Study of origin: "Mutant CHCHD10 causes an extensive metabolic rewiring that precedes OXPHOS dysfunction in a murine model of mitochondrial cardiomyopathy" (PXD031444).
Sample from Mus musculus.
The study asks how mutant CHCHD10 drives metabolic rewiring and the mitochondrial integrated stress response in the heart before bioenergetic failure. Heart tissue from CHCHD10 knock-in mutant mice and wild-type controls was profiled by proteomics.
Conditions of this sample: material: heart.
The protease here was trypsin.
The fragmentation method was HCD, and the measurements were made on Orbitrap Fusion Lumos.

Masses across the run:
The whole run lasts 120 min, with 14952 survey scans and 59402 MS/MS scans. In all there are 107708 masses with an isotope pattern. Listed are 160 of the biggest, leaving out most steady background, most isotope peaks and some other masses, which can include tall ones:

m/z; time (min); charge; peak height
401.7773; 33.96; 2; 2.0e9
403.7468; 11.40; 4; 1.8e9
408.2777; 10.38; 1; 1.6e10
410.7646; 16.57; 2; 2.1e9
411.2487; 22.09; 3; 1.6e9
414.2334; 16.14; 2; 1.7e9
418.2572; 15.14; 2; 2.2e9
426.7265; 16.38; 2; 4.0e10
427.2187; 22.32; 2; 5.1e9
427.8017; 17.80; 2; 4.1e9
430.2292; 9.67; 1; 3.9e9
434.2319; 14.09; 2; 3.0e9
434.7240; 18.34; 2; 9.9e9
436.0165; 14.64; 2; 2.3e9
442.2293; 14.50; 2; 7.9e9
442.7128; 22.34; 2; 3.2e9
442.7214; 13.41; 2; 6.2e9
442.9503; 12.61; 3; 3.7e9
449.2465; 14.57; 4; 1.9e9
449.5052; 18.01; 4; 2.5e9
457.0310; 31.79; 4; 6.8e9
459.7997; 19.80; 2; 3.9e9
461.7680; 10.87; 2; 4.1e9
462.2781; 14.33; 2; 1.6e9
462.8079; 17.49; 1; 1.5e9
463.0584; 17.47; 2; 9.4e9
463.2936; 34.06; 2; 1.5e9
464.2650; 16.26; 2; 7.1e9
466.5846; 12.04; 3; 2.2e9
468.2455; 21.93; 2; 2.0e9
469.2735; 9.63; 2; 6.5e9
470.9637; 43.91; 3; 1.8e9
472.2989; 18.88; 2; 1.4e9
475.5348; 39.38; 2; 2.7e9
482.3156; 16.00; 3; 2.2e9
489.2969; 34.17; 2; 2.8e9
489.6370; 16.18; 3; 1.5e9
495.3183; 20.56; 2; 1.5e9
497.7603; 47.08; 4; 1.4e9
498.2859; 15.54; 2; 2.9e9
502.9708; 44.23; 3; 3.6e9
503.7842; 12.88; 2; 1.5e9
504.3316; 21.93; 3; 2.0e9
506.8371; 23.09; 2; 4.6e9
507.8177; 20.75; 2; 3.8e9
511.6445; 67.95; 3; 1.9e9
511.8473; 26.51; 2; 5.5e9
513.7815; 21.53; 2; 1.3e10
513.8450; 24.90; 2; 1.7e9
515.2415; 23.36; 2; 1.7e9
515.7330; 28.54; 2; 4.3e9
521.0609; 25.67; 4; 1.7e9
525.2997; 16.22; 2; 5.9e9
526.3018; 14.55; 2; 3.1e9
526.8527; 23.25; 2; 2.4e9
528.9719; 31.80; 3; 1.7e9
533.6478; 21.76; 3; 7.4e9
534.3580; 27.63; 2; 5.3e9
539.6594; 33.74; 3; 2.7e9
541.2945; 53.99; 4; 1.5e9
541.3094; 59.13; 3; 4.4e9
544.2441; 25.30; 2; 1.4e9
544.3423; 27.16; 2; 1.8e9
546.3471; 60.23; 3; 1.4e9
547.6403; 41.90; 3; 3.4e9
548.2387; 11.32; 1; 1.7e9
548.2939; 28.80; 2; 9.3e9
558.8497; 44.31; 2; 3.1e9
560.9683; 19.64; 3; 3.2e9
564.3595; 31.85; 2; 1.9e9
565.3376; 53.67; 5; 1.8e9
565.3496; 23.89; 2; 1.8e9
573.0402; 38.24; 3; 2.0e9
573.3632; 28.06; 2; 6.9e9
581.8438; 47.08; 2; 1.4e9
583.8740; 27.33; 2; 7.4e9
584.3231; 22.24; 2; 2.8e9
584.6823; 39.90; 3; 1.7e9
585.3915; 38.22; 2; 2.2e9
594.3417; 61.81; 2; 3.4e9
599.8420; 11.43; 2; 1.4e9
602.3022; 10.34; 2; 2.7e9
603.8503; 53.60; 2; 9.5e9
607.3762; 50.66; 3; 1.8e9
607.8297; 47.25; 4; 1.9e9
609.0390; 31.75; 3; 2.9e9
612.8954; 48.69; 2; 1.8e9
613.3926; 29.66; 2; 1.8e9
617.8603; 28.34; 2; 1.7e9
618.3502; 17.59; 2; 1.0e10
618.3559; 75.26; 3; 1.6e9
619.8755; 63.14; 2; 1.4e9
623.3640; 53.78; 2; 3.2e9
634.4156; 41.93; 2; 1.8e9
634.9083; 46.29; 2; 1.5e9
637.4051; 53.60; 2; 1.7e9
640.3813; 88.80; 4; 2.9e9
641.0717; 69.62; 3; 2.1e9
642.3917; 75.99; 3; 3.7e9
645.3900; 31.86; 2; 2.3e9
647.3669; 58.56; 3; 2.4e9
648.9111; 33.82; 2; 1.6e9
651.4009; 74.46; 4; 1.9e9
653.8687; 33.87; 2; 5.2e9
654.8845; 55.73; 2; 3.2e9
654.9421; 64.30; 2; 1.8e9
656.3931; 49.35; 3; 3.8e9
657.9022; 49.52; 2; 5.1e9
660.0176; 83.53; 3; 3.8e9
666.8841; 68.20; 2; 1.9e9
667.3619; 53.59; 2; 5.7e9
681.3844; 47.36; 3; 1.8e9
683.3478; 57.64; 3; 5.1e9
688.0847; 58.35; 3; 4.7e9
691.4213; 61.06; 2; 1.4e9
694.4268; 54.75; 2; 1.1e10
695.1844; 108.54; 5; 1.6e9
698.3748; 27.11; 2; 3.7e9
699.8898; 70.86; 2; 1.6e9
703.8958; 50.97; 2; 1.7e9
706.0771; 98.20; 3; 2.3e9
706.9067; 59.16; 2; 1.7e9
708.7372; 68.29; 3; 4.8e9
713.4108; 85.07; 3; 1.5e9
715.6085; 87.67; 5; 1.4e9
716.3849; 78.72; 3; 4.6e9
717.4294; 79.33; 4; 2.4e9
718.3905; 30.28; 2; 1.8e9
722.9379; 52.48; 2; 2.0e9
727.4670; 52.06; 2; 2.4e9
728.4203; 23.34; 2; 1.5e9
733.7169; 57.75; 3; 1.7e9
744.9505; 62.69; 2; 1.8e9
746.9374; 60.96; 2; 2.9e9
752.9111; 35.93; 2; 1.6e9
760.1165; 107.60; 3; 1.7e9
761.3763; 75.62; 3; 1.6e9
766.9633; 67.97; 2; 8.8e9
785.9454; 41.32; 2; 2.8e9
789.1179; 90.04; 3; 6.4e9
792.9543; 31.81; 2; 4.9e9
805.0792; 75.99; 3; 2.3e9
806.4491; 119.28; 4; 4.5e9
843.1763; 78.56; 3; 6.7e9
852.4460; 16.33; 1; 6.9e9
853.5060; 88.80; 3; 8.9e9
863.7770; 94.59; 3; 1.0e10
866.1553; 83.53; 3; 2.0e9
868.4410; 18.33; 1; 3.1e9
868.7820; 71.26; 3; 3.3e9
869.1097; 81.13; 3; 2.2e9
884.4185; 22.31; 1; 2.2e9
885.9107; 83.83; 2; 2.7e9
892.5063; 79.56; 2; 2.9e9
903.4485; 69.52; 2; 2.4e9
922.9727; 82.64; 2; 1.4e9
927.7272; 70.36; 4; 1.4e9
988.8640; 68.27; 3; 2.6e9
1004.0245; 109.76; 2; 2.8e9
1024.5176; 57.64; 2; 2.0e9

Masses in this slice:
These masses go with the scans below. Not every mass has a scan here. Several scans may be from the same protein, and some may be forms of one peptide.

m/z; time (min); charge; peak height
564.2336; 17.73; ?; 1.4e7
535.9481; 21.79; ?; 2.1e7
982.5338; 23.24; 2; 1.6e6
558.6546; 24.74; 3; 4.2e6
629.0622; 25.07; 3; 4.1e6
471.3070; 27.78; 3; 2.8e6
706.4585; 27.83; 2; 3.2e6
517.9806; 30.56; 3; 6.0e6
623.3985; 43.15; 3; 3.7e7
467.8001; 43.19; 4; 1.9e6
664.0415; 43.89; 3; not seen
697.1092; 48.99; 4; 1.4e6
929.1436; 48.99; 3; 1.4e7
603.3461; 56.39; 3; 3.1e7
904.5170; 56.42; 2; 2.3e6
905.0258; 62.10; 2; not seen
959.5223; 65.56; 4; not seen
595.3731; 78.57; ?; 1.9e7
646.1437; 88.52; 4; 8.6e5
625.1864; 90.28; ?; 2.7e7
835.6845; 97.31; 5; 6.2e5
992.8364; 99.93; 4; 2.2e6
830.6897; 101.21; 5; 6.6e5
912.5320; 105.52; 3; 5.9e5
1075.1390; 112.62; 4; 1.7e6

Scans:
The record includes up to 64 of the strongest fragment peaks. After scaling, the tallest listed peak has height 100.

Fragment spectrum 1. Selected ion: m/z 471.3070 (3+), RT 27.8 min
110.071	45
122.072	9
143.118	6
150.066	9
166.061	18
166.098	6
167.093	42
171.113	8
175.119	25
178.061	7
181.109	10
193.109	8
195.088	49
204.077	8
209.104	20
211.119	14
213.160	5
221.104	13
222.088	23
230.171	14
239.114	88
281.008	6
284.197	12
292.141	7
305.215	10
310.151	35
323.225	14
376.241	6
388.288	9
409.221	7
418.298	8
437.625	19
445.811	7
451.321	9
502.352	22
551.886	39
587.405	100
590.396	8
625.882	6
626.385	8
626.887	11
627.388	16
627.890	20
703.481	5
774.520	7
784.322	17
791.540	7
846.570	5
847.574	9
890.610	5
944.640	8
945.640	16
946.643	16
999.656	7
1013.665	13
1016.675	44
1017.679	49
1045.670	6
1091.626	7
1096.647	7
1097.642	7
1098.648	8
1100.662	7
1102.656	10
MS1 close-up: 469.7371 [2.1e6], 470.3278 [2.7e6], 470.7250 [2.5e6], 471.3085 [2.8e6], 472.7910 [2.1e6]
Peak labels:
imm. H: 110.07
int(AV-CO): 143.12
int(AV): 171.11
y1+: 175.12
int(HA-CO): 181.11
int(HA): 209.10
a2+: 211.12
int(VL): 213.16
b2-H2O+: 221.10
b2+: 239.11
int(AVL): 284.20
b3-H2O+: 292.14
tag ion: 305.22
b3+: 310.15
b4+: 409.22
y9+++: 437.63
y5++: 445.81
y6++: 502.35
y7++: 551.89
y8++: 587.41
y2-NH3+: 590.40
y3-NH3+: 703.48
y4-NH3+: 774.52
y4+: 791.54
y5+: 890.61
Possible peptides:
1. THAVLVALK[TMTpro]R: 0.99

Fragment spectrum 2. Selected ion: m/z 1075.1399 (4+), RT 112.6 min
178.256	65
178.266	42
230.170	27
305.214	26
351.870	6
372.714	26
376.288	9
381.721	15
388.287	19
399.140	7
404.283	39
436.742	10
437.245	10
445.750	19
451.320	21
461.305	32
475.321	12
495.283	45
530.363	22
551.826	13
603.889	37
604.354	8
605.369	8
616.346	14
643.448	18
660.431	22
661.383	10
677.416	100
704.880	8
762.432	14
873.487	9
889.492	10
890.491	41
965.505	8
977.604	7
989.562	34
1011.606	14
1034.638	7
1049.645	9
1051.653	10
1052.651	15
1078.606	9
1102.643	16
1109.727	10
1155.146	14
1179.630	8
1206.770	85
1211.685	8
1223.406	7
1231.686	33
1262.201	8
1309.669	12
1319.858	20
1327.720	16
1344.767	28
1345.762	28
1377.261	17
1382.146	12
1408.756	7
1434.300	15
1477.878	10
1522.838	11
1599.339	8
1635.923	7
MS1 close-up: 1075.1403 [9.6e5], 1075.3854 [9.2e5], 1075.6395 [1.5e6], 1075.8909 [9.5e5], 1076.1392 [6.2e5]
Peak labels:
tag ion: 305.21
a1+: 376.29
b1+: 404.28
y1+: 451.32
b2+: 475.32
int(PK[TMTpro]): 530.36
y5++: 603.89
int(LPK[TMTpro]): 643.45
y6++: 660.43
b4+: 661.38
y3+: 677.42
b5+: 762.43
b6+: 890.49
b7+: 989.56
b8+: 1102.64
y4+: 1109.73
y5+: 1206.77
b9+: 1231.69
y6+: 1319.86
b10+: 1344.77
b10+ isotope: 1345.76
Possible peptides:
1. [TMTpro]-VAEGTQVLELPFK[TMTpro]GDDITMVLILPK[TMTpro]PEK[TMTpro]: 0.99

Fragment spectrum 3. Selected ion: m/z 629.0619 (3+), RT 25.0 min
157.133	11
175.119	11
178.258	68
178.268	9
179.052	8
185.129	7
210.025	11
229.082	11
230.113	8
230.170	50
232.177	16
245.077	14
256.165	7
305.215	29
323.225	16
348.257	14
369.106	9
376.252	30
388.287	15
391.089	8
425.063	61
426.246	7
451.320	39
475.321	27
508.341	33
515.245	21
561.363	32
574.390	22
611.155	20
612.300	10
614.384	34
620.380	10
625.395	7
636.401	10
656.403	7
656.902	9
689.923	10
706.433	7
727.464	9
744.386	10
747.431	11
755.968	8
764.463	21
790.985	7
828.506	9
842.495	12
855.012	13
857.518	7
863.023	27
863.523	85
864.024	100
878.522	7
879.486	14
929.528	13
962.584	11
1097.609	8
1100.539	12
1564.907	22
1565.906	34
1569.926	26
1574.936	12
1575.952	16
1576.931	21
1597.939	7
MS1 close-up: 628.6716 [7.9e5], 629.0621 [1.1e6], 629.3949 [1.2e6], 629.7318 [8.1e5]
Peak labels:
tag ion: 305.22
a1+: 348.26
b1+: 376.25
y1+: 451.32
b2+: 475.32
y2+: 508.34
b5++: 561.36
b3+: 574.39
b6++: 625.40
y3+: 636.40
y6++: 656.40
y6++ isotope: 656.90
y4-NH3+: 747.43
y4+: 764.46
y5+: 879.49
Possible peptides:
1. [TMTpro]-AVVK[TMTpro]DQQGK[TMTpro]: 0.99

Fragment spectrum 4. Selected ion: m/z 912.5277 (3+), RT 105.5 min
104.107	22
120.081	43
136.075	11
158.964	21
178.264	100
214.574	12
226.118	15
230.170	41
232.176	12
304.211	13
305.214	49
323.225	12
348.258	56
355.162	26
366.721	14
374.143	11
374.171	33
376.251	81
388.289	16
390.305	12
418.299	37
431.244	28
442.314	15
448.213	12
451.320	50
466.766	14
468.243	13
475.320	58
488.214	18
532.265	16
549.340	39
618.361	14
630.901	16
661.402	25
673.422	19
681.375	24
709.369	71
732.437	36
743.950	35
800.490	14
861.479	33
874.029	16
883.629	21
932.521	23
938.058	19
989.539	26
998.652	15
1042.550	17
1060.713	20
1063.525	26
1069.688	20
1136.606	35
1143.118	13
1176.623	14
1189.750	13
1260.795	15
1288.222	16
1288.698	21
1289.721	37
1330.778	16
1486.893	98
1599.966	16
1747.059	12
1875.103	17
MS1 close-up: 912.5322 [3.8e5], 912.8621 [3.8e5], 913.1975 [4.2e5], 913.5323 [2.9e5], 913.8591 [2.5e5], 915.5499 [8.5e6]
Peak labels:
imm. F: 120.08
y2++: 304.21
tag ion: 305.21
a1+: 348.26
b1+: 376.25
y1+: 451.32
b2+: 475.32
y8++: 630.90
b3+: 661.40
b4+: 732.44
y10++: 743.95
y11++: 800.49
b5+: 861.48
y12++: 874.03
b6+: 932.52
y14++: 938.06
b7+: 989.54
y6+: 1060.71
b8+: 1136.61
y7+: 1189.75
y8+: 1260.80
y10+: 1486.89
y11+: 1599.97
y12+: 1747.06
y14+: 1875.10
Possible peptides:
1. [TMTpro]-AVWAEAGFLPEAELLNLRK[TMTpro]: 0.99

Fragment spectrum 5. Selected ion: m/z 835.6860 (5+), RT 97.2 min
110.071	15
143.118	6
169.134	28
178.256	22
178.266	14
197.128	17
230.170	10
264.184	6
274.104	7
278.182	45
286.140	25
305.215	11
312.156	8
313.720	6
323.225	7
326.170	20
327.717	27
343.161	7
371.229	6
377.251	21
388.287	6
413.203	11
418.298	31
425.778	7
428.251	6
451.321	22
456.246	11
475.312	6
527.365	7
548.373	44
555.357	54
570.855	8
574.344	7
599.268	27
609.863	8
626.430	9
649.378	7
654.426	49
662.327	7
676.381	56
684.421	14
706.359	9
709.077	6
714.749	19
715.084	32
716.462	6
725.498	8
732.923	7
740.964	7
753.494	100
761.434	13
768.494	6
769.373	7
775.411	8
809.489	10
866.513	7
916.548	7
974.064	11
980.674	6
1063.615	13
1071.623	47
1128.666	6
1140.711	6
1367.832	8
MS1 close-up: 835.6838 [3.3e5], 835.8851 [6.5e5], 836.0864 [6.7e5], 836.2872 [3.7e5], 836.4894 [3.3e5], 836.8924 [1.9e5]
Peak labels:
imm. H: 110.07
int(VP-CO): 169.13
int(VP): 197.13
int(SAD): 274.10
b2++: 278.18
int(DLG): 286.14
tag ion: 305.22
int(PVD): 312.16
int(PVE): 326.17
b3++: 327.72
int(GIGD): 343.16
b4++: 377.25
int(PVES): 413.20
b1+: 418.30
b5++: 425.78
y1+: 451.32
b6++: 475.31
a2+: 527.37
y2+: 548.37
b2+: 555.36
y4++: 570.86
b8-H2O++: 574.34
int(PVESAD): 599.27
b9-H2O++: 609.86
a3+: 626.43
y11+++: 649.38
b3+: 654.43
int(PVDVNH): 662.33
b10++: 676.38
y6++: 684.42
y13+++: 714.75
y13+++ isotope: 715.08
a4+: 725.50
b11++: 732.92
y7++: 740.96
b4+: 753.49
b12++: 761.43
y8++: 809.49
y9++: 866.51
y3+: 980.67
y13++: 1071.62
y4+: 1140.71
y6+: 1367.83
Possible peptides:
1. [TMTpro]-LHVVPVESADLGIGDLIPVDVNHLNIC[Carbamidomethyl]K[TMTpro]PK[TMTpro]: 0.99

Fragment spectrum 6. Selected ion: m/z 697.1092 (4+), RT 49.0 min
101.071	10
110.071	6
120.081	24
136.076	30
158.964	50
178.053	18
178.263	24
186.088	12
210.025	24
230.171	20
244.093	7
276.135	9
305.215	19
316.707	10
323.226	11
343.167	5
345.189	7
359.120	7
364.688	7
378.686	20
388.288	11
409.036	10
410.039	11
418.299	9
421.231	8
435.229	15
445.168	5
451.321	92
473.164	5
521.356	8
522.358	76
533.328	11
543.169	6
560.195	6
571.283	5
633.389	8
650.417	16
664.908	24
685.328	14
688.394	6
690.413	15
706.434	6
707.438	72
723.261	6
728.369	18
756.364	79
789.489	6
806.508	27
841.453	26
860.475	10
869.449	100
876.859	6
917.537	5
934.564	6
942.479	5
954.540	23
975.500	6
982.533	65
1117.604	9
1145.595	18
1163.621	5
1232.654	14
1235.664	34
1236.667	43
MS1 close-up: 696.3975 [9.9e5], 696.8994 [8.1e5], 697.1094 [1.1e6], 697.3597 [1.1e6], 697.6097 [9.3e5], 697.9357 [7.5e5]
Peak labels:
imm. Q: 101.07
imm. F: 120.08
imm. Y: 136.08
int(NA): 186.09
int(EN): 244.09
int(FQ): 276.14
tag ion: 305.22
b6++: 343.17
b3+: 345.19
int(NED): 359.12
b7++: 378.69
b8++: 435.23
int(SNNE): 445.17
y1+: 451.32
int(NNED): 473.16
y2+: 522.36
b5+: 571.28
y3-NH3+: 633.39
y3+: 650.42
b6+: 685.33
y4-NH3+: 690.41
y4+: 707.44
a7+: 728.37
b7+: 756.36
y5+: 806.51
a8+: 841.45
b8+: 869.45
y6-NH3+: 917.54
y6+: 934.56
a9+: 954.54
b9+: 982.53
a10+: 1117.60
b10+: 1145.60
Possible peptides:
1. TSRPENAIIYSNNEDFQVGQAK[TMTpro]: 0.99

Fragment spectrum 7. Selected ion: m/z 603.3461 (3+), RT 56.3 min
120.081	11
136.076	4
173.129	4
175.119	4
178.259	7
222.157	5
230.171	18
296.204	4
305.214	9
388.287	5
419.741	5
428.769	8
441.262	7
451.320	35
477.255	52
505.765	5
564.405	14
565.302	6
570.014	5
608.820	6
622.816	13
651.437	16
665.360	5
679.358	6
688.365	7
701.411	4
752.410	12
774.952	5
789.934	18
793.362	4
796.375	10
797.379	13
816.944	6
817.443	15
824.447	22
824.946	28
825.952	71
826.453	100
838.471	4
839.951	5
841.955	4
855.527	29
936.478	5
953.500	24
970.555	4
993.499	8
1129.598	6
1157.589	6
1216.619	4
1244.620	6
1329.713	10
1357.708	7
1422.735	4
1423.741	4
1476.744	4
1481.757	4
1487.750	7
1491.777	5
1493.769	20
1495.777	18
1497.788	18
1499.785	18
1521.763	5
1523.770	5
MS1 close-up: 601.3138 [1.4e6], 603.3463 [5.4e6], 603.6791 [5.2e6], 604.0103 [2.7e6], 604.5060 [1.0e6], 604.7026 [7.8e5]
Peak labels:
imm. F: 120.08
tag ion: 305.21
b4++: 419.74
y1+: 451.32
b5++: 477.26
b6++: 505.77
y2+: 564.41
b8++: 622.82
y3+: 651.44
b9++: 679.36
b4+: 838.47
y5+: 855.53
b5-NH3+: 936.48
b5+: 953.50
y6+: 970.56
b6-NH3+: 993.50
a7+: 1129.60
b7+: 1157.59
b8+: 1244.62
a9+: 1329.71
b9+: 1357.71
Possible peptides:
1. [TMTpro]-FRTEDGFSLK[TMTpro]: 0.99

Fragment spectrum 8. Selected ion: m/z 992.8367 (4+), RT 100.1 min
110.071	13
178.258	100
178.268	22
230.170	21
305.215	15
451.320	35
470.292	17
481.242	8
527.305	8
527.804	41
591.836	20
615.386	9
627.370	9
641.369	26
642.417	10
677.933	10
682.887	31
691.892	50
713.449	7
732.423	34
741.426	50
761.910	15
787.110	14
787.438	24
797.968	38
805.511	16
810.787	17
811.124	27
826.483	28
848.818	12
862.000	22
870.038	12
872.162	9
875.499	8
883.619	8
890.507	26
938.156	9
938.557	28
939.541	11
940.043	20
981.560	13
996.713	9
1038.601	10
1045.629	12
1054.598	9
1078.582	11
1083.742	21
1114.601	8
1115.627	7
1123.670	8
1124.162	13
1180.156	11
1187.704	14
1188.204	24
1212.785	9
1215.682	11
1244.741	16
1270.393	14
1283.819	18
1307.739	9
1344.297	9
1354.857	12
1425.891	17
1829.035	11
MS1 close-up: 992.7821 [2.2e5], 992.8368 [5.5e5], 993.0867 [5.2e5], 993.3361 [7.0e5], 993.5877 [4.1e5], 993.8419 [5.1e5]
Peak labels:
imm. H: 110.07
tag ion: 305.22
y1+: 451.32
b3++: 470.29
int(TLHE): 481.24
b4++: 527.80
b5++: 591.84
b6++: 641.37
y6++: 642.42
y7++: 677.93
b7-H2O++: 682.89
b7++: 691.89
y8++: 713.45
b8-H2O++: 732.42
b8++: 741.43
b17+++: 787.11
b17+++ isotope: 787.44
b9++: 797.97
y10++: 805.51
b18+++: 810.79
b18+++ isotope: 811.12
b10++: 826.48
b11++: 862.00
y11++: 870.04
b20+++: 872.16
y2+: 883.62
b12++: 890.51
y12++: 938.56
b13++: 940.04
b14-H2O++: 981.56
y3+: 996.71
b15-NH3++: 1038.60
y14++: 1045.63
b4+: 1054.60
y4+: 1083.74
b16++: 1115.63
y16++: 1123.67
b17++: 1180.16
y18++: 1187.70
y18++ isotope: 1188.20
y5+: 1212.79
b18++: 1215.68
y6+: 1283.82
b20++: 1307.74
y21++: 1344.30
y7+: 1354.86
y8+: 1425.89
Possible peptides:
1. [TMTpro]-SK[TMTpro]DDQVTVIGAGVTLHEALAAAESLK[TMTpro]K[TMTpro]: 0.99

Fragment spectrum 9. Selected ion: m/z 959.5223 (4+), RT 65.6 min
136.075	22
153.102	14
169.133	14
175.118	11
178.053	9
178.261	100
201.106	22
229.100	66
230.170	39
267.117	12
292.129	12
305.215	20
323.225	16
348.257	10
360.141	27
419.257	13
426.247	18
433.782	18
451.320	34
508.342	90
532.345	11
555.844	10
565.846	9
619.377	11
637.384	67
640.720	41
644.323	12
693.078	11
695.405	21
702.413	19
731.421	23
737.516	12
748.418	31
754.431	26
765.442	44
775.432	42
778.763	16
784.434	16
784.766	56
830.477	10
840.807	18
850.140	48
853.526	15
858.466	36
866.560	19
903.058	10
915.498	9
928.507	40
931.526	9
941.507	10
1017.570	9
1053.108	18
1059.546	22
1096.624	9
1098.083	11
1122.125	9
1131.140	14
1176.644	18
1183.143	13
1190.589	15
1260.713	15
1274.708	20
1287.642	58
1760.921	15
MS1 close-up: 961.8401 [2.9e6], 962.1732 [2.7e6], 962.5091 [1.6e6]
Peak labels:
imm. Y: 136.08
int(PM-CO): 201.11
int(PM): 229.10
int(YQ): 292.13
tag ion: 305.22
int(PMM): 360.14
b2++: 433.78
y1+: 451.32
y2+: 508.34
b4++: 555.84
y3-H2O+: 619.38
y3+: 637.38
b8+++: 640.72
y8++: 644.32
b10+++: 702.41
b11+++: 731.42
b1+: 737.52
y4-NH3+: 748.42
y4+: 765.44
b12+++: 784.77
b14+++: 850.14
b6++: 853.53
b2+: 866.56
b7++: 903.06
y5+: 928.51
b10++: 1053.11
y6+: 1059.55
b11++: 1096.62
b12++: 1176.64
y7+: 1190.59
b14++: 1274.71
y8+: 1287.64
Possible peptides:
1. [TMTpro]-K[TMTpro]EPFYK[TMTpro]VDGQSC[Carbamidomethyl]PVPMMYQEGK[TMTpro]: 0.90

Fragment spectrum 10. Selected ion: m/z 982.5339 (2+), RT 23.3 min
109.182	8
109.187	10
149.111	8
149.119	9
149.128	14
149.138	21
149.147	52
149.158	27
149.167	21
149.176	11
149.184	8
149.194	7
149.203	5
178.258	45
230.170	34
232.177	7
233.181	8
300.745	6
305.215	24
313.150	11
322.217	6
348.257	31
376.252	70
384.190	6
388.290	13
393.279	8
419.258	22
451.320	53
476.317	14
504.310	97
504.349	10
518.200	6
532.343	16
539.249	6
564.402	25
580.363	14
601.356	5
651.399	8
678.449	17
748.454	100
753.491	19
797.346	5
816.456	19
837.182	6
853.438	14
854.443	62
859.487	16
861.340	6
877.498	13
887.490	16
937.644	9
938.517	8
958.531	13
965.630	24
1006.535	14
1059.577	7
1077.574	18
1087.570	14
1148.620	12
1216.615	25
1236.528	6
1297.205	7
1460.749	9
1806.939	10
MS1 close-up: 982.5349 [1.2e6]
Peak labels:
tag ion: 305.22
int(QPS): 313.15
a1+: 348.26
b1+: 376.25
int(PSQA): 384.19
y1+: 451.32
a2+: 476.32
b2+: 504.31
y2+: 580.36
y3+: 651.40
y4+: 748.45
b5+: 816.46
y5-H2O+: 859.49
y5+: 877.50
b6+: 887.49
b7+: 958.53
y6+: 1006.54
a8+: 1059.58
y7+: 1077.57
b8+: 1087.57
y8+: 1148.62
b9+: 1216.62
y11+: 1460.75
Possible peptides:
1. [TMTpro]-AQPSQAAEEPAEK[TMTpro]: 0.99

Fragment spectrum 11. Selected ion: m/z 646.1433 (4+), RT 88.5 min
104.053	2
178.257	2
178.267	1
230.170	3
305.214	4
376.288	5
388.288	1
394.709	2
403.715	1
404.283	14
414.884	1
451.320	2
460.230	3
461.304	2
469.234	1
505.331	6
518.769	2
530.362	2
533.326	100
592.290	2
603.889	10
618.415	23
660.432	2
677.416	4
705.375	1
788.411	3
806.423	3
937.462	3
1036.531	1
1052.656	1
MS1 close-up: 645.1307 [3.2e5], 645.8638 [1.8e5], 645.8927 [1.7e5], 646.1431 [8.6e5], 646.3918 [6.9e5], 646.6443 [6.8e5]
Compared with scan 2, this peptide measures about 1715.99 Da lighter. Recurring here: that scan's y1+, y3+, y5++ and y6++.
Peak labels:
imm. M: 104.05
tag ion: 305.21
y1+: 451.32
b3+: 592.29
y5++: 603.89
y6++: 660.43
y3+: 677.42
b4+: 705.38
b5-H2O+: 788.41
b5+: 806.42
b6+: 937.46
b7+: 1036.53
Possible peptides:
1. [TMTpro]-GDDITMVLILPK[TMTpro]PEK[TMTpro]: 0.99

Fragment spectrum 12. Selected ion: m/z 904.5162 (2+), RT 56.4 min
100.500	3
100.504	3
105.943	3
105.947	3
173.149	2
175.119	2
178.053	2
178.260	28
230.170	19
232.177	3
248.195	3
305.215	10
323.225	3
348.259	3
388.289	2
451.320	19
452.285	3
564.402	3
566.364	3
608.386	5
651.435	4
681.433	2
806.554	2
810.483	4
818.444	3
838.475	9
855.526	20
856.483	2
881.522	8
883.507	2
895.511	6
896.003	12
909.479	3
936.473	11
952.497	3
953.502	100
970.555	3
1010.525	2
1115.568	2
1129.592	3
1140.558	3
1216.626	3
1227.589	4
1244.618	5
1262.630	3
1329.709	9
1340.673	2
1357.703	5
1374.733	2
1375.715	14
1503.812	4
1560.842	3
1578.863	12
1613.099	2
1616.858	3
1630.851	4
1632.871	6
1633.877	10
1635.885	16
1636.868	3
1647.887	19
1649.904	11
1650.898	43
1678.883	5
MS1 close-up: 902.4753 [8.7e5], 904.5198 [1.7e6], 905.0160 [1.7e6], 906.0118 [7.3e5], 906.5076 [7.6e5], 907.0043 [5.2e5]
The same neutral mass as scan 7, in a different charge state and at about the same time. Recurring here: that scan's b5+, b8+, b9+, y1+, y2+, y3+, y5+ and y6+.
Peak labels:
tag ion: 305.22
y1+: 451.32
b1+: 452.29
y2+: 564.40
b2+: 608.39
y3+: 651.44
a3+: 681.43
a4+: 810.48
b4+: 838.48
y5+: 855.53
precursor-H2O++: 895.51
precursor-NH3++: 896.00
b5-NH3+: 936.47
b5+: 953.50
y6+: 970.56
b6+: 1010.53
b7-NH3+: 1140.56
a8+: 1216.63
b8-NH3+: 1227.59
b8+: 1244.62
a9+: 1329.71
b9-NH3+: 1340.67
b9+: 1357.70
Possible peptides:
1. [TMTpro]-FRTEDGFSLK[TMTpro]: 0.99

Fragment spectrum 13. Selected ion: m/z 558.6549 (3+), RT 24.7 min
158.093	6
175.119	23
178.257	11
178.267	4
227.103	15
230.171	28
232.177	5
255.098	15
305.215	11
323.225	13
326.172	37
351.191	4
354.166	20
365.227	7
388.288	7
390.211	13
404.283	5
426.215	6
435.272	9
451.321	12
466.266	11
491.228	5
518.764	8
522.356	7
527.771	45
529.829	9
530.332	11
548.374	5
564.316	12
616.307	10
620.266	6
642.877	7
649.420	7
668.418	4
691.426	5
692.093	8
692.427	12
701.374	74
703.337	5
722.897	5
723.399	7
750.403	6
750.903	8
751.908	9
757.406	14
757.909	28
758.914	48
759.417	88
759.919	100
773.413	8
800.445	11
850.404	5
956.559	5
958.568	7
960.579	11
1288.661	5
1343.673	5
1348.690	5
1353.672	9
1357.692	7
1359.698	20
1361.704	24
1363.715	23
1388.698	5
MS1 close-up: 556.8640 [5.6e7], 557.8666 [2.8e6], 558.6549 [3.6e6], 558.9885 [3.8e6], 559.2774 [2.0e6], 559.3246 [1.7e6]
Peak labels:
y1-NH3+: 158.09
y1+: 175.12
tag ion: 305.22
y3+: 390.21
b4++: 529.83
b4++ isotope: 530.33
y5+: 616.31
b6++: 642.88
y6+: 703.34
y7+: 850.40
Possible peptides:
1. [TMTpro]-SK[TMTpro]FSPENTR: 0.90

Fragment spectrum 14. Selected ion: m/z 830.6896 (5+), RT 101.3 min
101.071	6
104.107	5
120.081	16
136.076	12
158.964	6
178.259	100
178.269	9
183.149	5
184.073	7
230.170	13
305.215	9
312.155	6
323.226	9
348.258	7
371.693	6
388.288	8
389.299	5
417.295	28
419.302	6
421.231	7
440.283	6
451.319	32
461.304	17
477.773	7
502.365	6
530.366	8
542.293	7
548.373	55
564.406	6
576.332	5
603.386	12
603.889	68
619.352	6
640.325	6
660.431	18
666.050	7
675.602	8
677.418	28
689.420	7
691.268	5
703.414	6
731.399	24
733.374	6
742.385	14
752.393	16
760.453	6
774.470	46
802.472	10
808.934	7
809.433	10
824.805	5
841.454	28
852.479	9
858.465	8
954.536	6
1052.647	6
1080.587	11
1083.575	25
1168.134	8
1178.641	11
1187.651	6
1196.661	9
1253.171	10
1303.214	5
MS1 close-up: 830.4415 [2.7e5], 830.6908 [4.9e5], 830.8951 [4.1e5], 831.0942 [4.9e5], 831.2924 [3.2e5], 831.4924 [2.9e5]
Compared with scan 2, the neutral mass is about 148.12 Da lighter. The peaks in common include that scan's y1+, y3+, y5++ and y6++. Moved by the same mass: that scan's b6+ to 742.39 (b7+ here), b7+ to 841.45 (b8+ here), b8+ to 954.54 (b9+ here), b9+ to 1083.58 (b10+ here), b10+ to 1196.66 (b11+ here).
Peak labels:
imm. Q: 101.07
b2-NH3++: 120.08
tag ion: 305.22
b7++: 371.69
b8++: 421.23
y1+: 451.32
b9++: 477.77
b10++: 542.29
y5++: 603.89
y6++: 660.43
y3+: 677.42
b7+: 742.39
b8+: 841.45
b9+: 954.54
b17++: 1080.59
b10+: 1083.58
b19++: 1187.65
b11+: 1196.66
b20++: 1253.17
Possible peptides:
1. RVAEGTQVLELPFK[TMTpro]GDDITMVLILPK[TMTpro]PEK[TMTpro]: 0.85

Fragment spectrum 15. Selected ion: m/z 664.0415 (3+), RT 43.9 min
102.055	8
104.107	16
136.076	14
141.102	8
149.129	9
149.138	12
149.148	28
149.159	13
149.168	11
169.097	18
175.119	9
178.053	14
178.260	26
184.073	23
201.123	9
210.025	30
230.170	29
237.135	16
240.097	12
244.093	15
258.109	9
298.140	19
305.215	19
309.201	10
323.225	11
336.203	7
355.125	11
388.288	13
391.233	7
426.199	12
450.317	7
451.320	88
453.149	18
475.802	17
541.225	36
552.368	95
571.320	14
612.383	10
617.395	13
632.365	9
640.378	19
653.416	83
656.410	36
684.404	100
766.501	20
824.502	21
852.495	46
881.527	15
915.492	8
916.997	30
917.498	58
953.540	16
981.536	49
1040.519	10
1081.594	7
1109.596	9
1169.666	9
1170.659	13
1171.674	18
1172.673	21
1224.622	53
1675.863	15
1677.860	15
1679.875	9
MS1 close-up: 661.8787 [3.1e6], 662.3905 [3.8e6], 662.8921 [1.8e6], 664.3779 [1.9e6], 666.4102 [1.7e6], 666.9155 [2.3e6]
Peak labels:
imm. E: 102.06
int(PA-CO): 141.10
int(PA): 169.10
int(EQ-H2O): 240.10
int(QD): 244.09
int(EQ): 258.11
int(PAE): 298.14
tag ion: 305.22
b7++: 391.23
int(PAEQ): 426.20
y1+: 451.32
int(PAEQD): 541.23
y2+: 552.37
b5+: 571.32
y3+: 653.42
a6+: 656.41
b6+: 684.40
y4+: 766.50
a8+: 824.50
b8+: 852.50
y5+: 881.53
a9+: 953.54
b9+: 981.54
a10+: 1081.59
b10+: 1109.60
b11+: 1224.62
Possible peptides:
1. ALRETLPAEQDLTTK[TMTpro]: 0.99

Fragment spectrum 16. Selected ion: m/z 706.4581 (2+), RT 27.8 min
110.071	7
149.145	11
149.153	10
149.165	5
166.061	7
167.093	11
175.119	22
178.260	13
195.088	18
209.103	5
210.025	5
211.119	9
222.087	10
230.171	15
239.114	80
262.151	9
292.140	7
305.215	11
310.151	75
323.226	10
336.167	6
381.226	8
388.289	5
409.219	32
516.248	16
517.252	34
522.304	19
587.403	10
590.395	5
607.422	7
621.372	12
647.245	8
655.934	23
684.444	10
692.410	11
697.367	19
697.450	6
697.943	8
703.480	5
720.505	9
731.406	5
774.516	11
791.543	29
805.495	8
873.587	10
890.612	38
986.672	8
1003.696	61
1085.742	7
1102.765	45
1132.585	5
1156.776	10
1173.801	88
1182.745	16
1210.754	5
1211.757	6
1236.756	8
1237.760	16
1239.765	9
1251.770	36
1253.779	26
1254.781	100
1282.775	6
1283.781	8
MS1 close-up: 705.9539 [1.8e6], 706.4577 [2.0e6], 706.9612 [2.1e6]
Same neutral mass as scan 1, at another charge and at about the same time. Shared peaks include that scan's b2+, b3+, b4+, y1+, y4+, y5+ and y8++.
Peak labels:
imm. H: 110.07
y1+: 175.12
int(HA): 209.10
a2+: 211.12
b2+: 239.11
b3-H2O+: 292.14
tag ion: 305.22
b3+: 310.15
a4+: 381.23
b4+: 409.22
b5+: 522.30
y8++: 587.40
y2-NH3+: 590.40
y2+: 607.42
b6+: 621.37
y9++: 655.93
b7+: 692.41
precursor-H2O++: 697.45
precursor-NH3++: 697.94
y3-NH3+: 703.48
y3+: 720.51
y4-NH3+: 774.52
y4+: 791.54
b8+: 805.50
y5-NH3+: 873.59
y5+: 890.61
y6-NH3+: 986.67
y6+: 1003.70
y7-NH3+: 1085.74
y7+: 1102.77
y8-NH3+: 1156.78
y8+: 1173.80
Possible peptides:
1. THAVLVALK[TMTpro]R: 0.99

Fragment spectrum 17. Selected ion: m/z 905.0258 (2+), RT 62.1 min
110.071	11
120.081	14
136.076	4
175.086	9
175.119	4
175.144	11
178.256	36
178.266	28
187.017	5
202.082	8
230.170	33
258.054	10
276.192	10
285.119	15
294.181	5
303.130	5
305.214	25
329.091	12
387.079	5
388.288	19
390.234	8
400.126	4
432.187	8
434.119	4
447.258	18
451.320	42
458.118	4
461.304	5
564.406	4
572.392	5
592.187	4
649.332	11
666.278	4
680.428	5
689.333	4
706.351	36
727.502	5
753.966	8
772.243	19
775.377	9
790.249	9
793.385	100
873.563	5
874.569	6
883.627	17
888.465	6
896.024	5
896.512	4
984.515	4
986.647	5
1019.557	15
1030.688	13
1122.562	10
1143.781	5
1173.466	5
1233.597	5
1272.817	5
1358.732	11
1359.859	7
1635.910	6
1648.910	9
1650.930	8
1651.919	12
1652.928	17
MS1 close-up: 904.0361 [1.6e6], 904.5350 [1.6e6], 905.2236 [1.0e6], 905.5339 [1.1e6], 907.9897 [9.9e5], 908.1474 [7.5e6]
Peak labels:
imm. F: 120.08
b2+: 202.08
b3-H2O+: 285.12
b3+: 303.13
tag ion: 305.21
b4-H2O+: 432.19
y1+: 451.32
b6+: 666.28
y6++: 680.43
y7++: 753.97
y2+: 883.63
precursor-H2O++: 896.02
precursor-NH3++: 896.51
y3+: 1030.69
y4+: 1143.78
y5+: 1272.82
b9+: 1358.73
y6+: 1359.86
Possible peptides:
1. NSTFSELFK[TMTpro]K[TMTpro]: 0.99

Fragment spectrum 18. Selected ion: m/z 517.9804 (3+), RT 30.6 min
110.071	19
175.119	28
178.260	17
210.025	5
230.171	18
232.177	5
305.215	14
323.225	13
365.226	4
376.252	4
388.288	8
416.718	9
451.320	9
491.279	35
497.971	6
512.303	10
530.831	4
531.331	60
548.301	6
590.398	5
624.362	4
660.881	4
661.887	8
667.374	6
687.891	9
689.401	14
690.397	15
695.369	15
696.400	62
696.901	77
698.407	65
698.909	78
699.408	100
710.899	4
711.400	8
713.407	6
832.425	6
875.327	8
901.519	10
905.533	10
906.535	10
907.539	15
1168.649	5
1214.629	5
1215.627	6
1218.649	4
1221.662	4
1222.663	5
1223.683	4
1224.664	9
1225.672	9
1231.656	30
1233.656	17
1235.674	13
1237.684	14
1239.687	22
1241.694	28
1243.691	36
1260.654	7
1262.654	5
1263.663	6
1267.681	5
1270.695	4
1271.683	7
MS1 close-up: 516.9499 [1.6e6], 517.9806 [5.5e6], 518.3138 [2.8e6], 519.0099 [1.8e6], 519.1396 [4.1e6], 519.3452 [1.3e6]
Peak labels:
imm. H: 110.07
y1+: 175.12
tag ion: 305.22
b1+: 376.25
b5++: 416.72
b2+: 491.28
precursor-NH3+++: 512.30
y6++: 531.33
b3+: 548.30
y2-NH3+: 590.40
a4+: 667.37
b4+: 695.37
b5+: 832.43
Possible peptides:
1. [TMTpro]-ADGFHLK[TMTpro]R: 0.99

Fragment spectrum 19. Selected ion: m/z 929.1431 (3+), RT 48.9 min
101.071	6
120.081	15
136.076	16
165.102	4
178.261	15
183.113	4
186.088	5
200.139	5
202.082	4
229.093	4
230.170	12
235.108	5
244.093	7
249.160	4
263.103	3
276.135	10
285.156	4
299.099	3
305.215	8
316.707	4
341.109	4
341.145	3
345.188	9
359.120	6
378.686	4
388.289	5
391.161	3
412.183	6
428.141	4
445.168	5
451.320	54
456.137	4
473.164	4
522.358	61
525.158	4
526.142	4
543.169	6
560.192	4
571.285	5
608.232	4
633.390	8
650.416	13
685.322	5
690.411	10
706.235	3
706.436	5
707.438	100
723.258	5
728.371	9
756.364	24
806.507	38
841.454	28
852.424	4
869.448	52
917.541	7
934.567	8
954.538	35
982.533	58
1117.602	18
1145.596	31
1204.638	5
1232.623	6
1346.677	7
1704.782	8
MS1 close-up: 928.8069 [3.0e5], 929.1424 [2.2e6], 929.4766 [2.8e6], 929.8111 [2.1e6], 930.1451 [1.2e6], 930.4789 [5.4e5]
The same neutral mass as scan 6, at another charge and at about the same time. The peaks in common include scan 6's b9+, b10+, y1+, y2+, y3+, y4+, y5+ and y6+.
Peak labels:
imm. Q: 101.07
imm. F: 120.08
imm. Y: 136.08
int(NA): 186.09
int(SN): 202.08
int(NN): 229.09
int(DF-CO): 235.11
int(EN): 244.09
int(DF): 263.10
int(FQ): 276.14
int(QVG): 285.16
tag ion: 305.22
int(NED-H2O): 341.11
int(PEN): 341.15
b3+: 345.19
int(NED): 359.12
b7++: 378.69
int(DFQ): 391.16
int(PENA): 412.18
int(SNNE): 445.17
y1+: 451.32
int(NNED): 473.16
y2+: 522.36
b5+: 571.29
y3-NH3+: 633.39
y3+: 650.42
b6+: 685.32
y4-NH3+: 690.41
y4+: 707.44
a7+: 728.37
b7+: 756.36
y5+: 806.51
a8+: 841.45
b8-NH3+: 852.42
b8+: 869.45
y6-NH3+: 917.54
y6+: 934.57
a9+: 954.54
b9+: 982.53
a10+: 1117.60
b10+: 1145.60
a11+: 1204.64
b11+: 1232.62
b12+: 1346.68
b15+: 1704.78
Possible peptides:
1. TSRPENAIIYSNNEDFQVGQAK[TMTpro]: 0.99

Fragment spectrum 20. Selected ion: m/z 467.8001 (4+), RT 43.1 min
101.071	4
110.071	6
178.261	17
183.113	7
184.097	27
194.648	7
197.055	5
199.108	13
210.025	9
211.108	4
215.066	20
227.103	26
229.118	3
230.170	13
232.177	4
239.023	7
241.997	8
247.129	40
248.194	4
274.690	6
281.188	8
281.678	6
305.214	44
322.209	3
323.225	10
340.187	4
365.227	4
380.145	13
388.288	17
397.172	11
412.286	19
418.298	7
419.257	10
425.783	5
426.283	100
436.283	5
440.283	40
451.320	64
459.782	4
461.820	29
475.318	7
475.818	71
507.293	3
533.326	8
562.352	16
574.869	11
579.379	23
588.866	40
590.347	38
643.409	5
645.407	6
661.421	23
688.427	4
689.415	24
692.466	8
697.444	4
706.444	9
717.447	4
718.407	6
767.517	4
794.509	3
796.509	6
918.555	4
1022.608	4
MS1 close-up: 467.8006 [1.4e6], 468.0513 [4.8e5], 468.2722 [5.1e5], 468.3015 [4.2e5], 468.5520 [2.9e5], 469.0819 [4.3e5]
Peak labels:
imm. Q: 101.07
y2-NH3++: 281.68
tag ion: 305.21
int(PEL): 340.19
b1+: 419.26
b2++: 426.28
y1+: 451.32
y5++: 459.78
b3++: 475.82
y2-NH3+: 562.35
y2+: 579.38
b5++: 588.87
b6++: 645.41
y3+: 692.47
y5+: 918.56
Possible peptides:
1. [TMTpro]-NK[TMTpro]VPELQK[TMTpro]: 0.99

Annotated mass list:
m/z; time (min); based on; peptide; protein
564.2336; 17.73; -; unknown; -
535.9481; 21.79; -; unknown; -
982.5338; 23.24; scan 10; [TMTpro]-AQPSQAAEEPAEK[TMTpro]; Psma1
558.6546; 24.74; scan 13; [TMTpro]-SK[TMTpro]FSPENTR; Serpinc1
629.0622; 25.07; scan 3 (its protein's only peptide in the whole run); [TMTpro]-AVVK[TMTpro]DQQGK[TMTpro]; Ank2 (rests on one peptide)
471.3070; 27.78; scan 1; THAVLVALK[TMTpro]R; Psma1
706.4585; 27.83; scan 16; THAVLVALK[TMTpro]R; Psma1
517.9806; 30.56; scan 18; [TMTpro]-ADGFHLK[TMTpro]R; Cox7a2l
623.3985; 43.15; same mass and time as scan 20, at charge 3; [TMTpro]-NK[TMTpro]VPELQK[TMTpro]; Cox7a2l
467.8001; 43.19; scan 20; [TMTpro]-NK[TMTpro]VPELQK[TMTpro]; Cox7a2l
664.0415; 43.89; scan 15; ALRETLPAEQDLTTK[TMTpro]; Psma1
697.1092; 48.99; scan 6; TSRPENAIIYSNNEDFQVGQAK[TMTpro]; Tkt
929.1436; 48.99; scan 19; TSRPENAIIYSNNEDFQVGQAK[TMTpro]; Tkt
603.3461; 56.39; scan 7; [TMTpro]-FRTEDGFSLK[TMTpro]; Serpinc1
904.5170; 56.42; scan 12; [TMTpro]-FRTEDGFSLK[TMTpro]; Serpinc1
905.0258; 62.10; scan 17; NSTFSELFK[TMTpro]K[TMTpro]; Tkt
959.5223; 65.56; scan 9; [TMTpro]-K[TMTpro]EPFYK[TMTpro]VDGQSC[Carbamidomethyl]PVPMMYQEGK[TMTpro]; Serpinc1
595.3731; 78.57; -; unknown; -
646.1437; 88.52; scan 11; [TMTpro]-GDDITMVLILPK[TMTpro]PEK[TMTpro]; Serpinc1
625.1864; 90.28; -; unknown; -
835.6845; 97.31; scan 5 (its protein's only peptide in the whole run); [TMTpro]-LHVVPVESADLGIGDLIPVDVNHLNIC[Carbamidomethyl]K[TMTpro]PK[TMTpro]; Serac1 (rests on one peptide)
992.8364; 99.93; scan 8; [TMTpro]-SK[TMTpro]DDQVTVIGAGVTLHEALAAAESLK[TMTpro]K[TMTpro]; Tkt
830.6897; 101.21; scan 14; RVAEGTQVLELPFK[TMTpro]GDDITMVLILPK[TMTpro]PEK[TMTpro]; Serpinc1
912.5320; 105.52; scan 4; [TMTpro]-AVWAEAGFLPEAELLNLRK[TMTpro]; Tkt
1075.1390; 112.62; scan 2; [TMTpro]-VAEGTQVLELPFK[TMTpro]GDDITMVLILPK[TMTpro]PEK[TMTpro]; Serpinc1

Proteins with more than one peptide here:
- Scans 1, 10, 15 and 16: 3 peptides of Proteasome subunit alpha type-1 (Psma1, Q9R1P4). These scans cover residues 42-51, 194-208 and 244-256 of its 263 residues.
- Scans 2, 7, 9, 11, 12, 13 and 14: 6 peptides of Antithrombin-III (Serpinc1, P32261). These scans cover residues 260-290, 295-323 and 356-365 of its 465 residues.
- Scans 4, 6, 8, 17 and 19: 4 peptides of Transketolase (Tkt, P40142). These scans cover residues 84-102, 344-353, 472-493 and 498-524 of its 623 residues.
- Scans 18 and 20: 2 peptides of Cytochrome c oxidase subunit 7A2-like, mitochondrial (Cox7a2l, Q61387). These scans cover residues 57-64 and 69-76 of its 111 residues.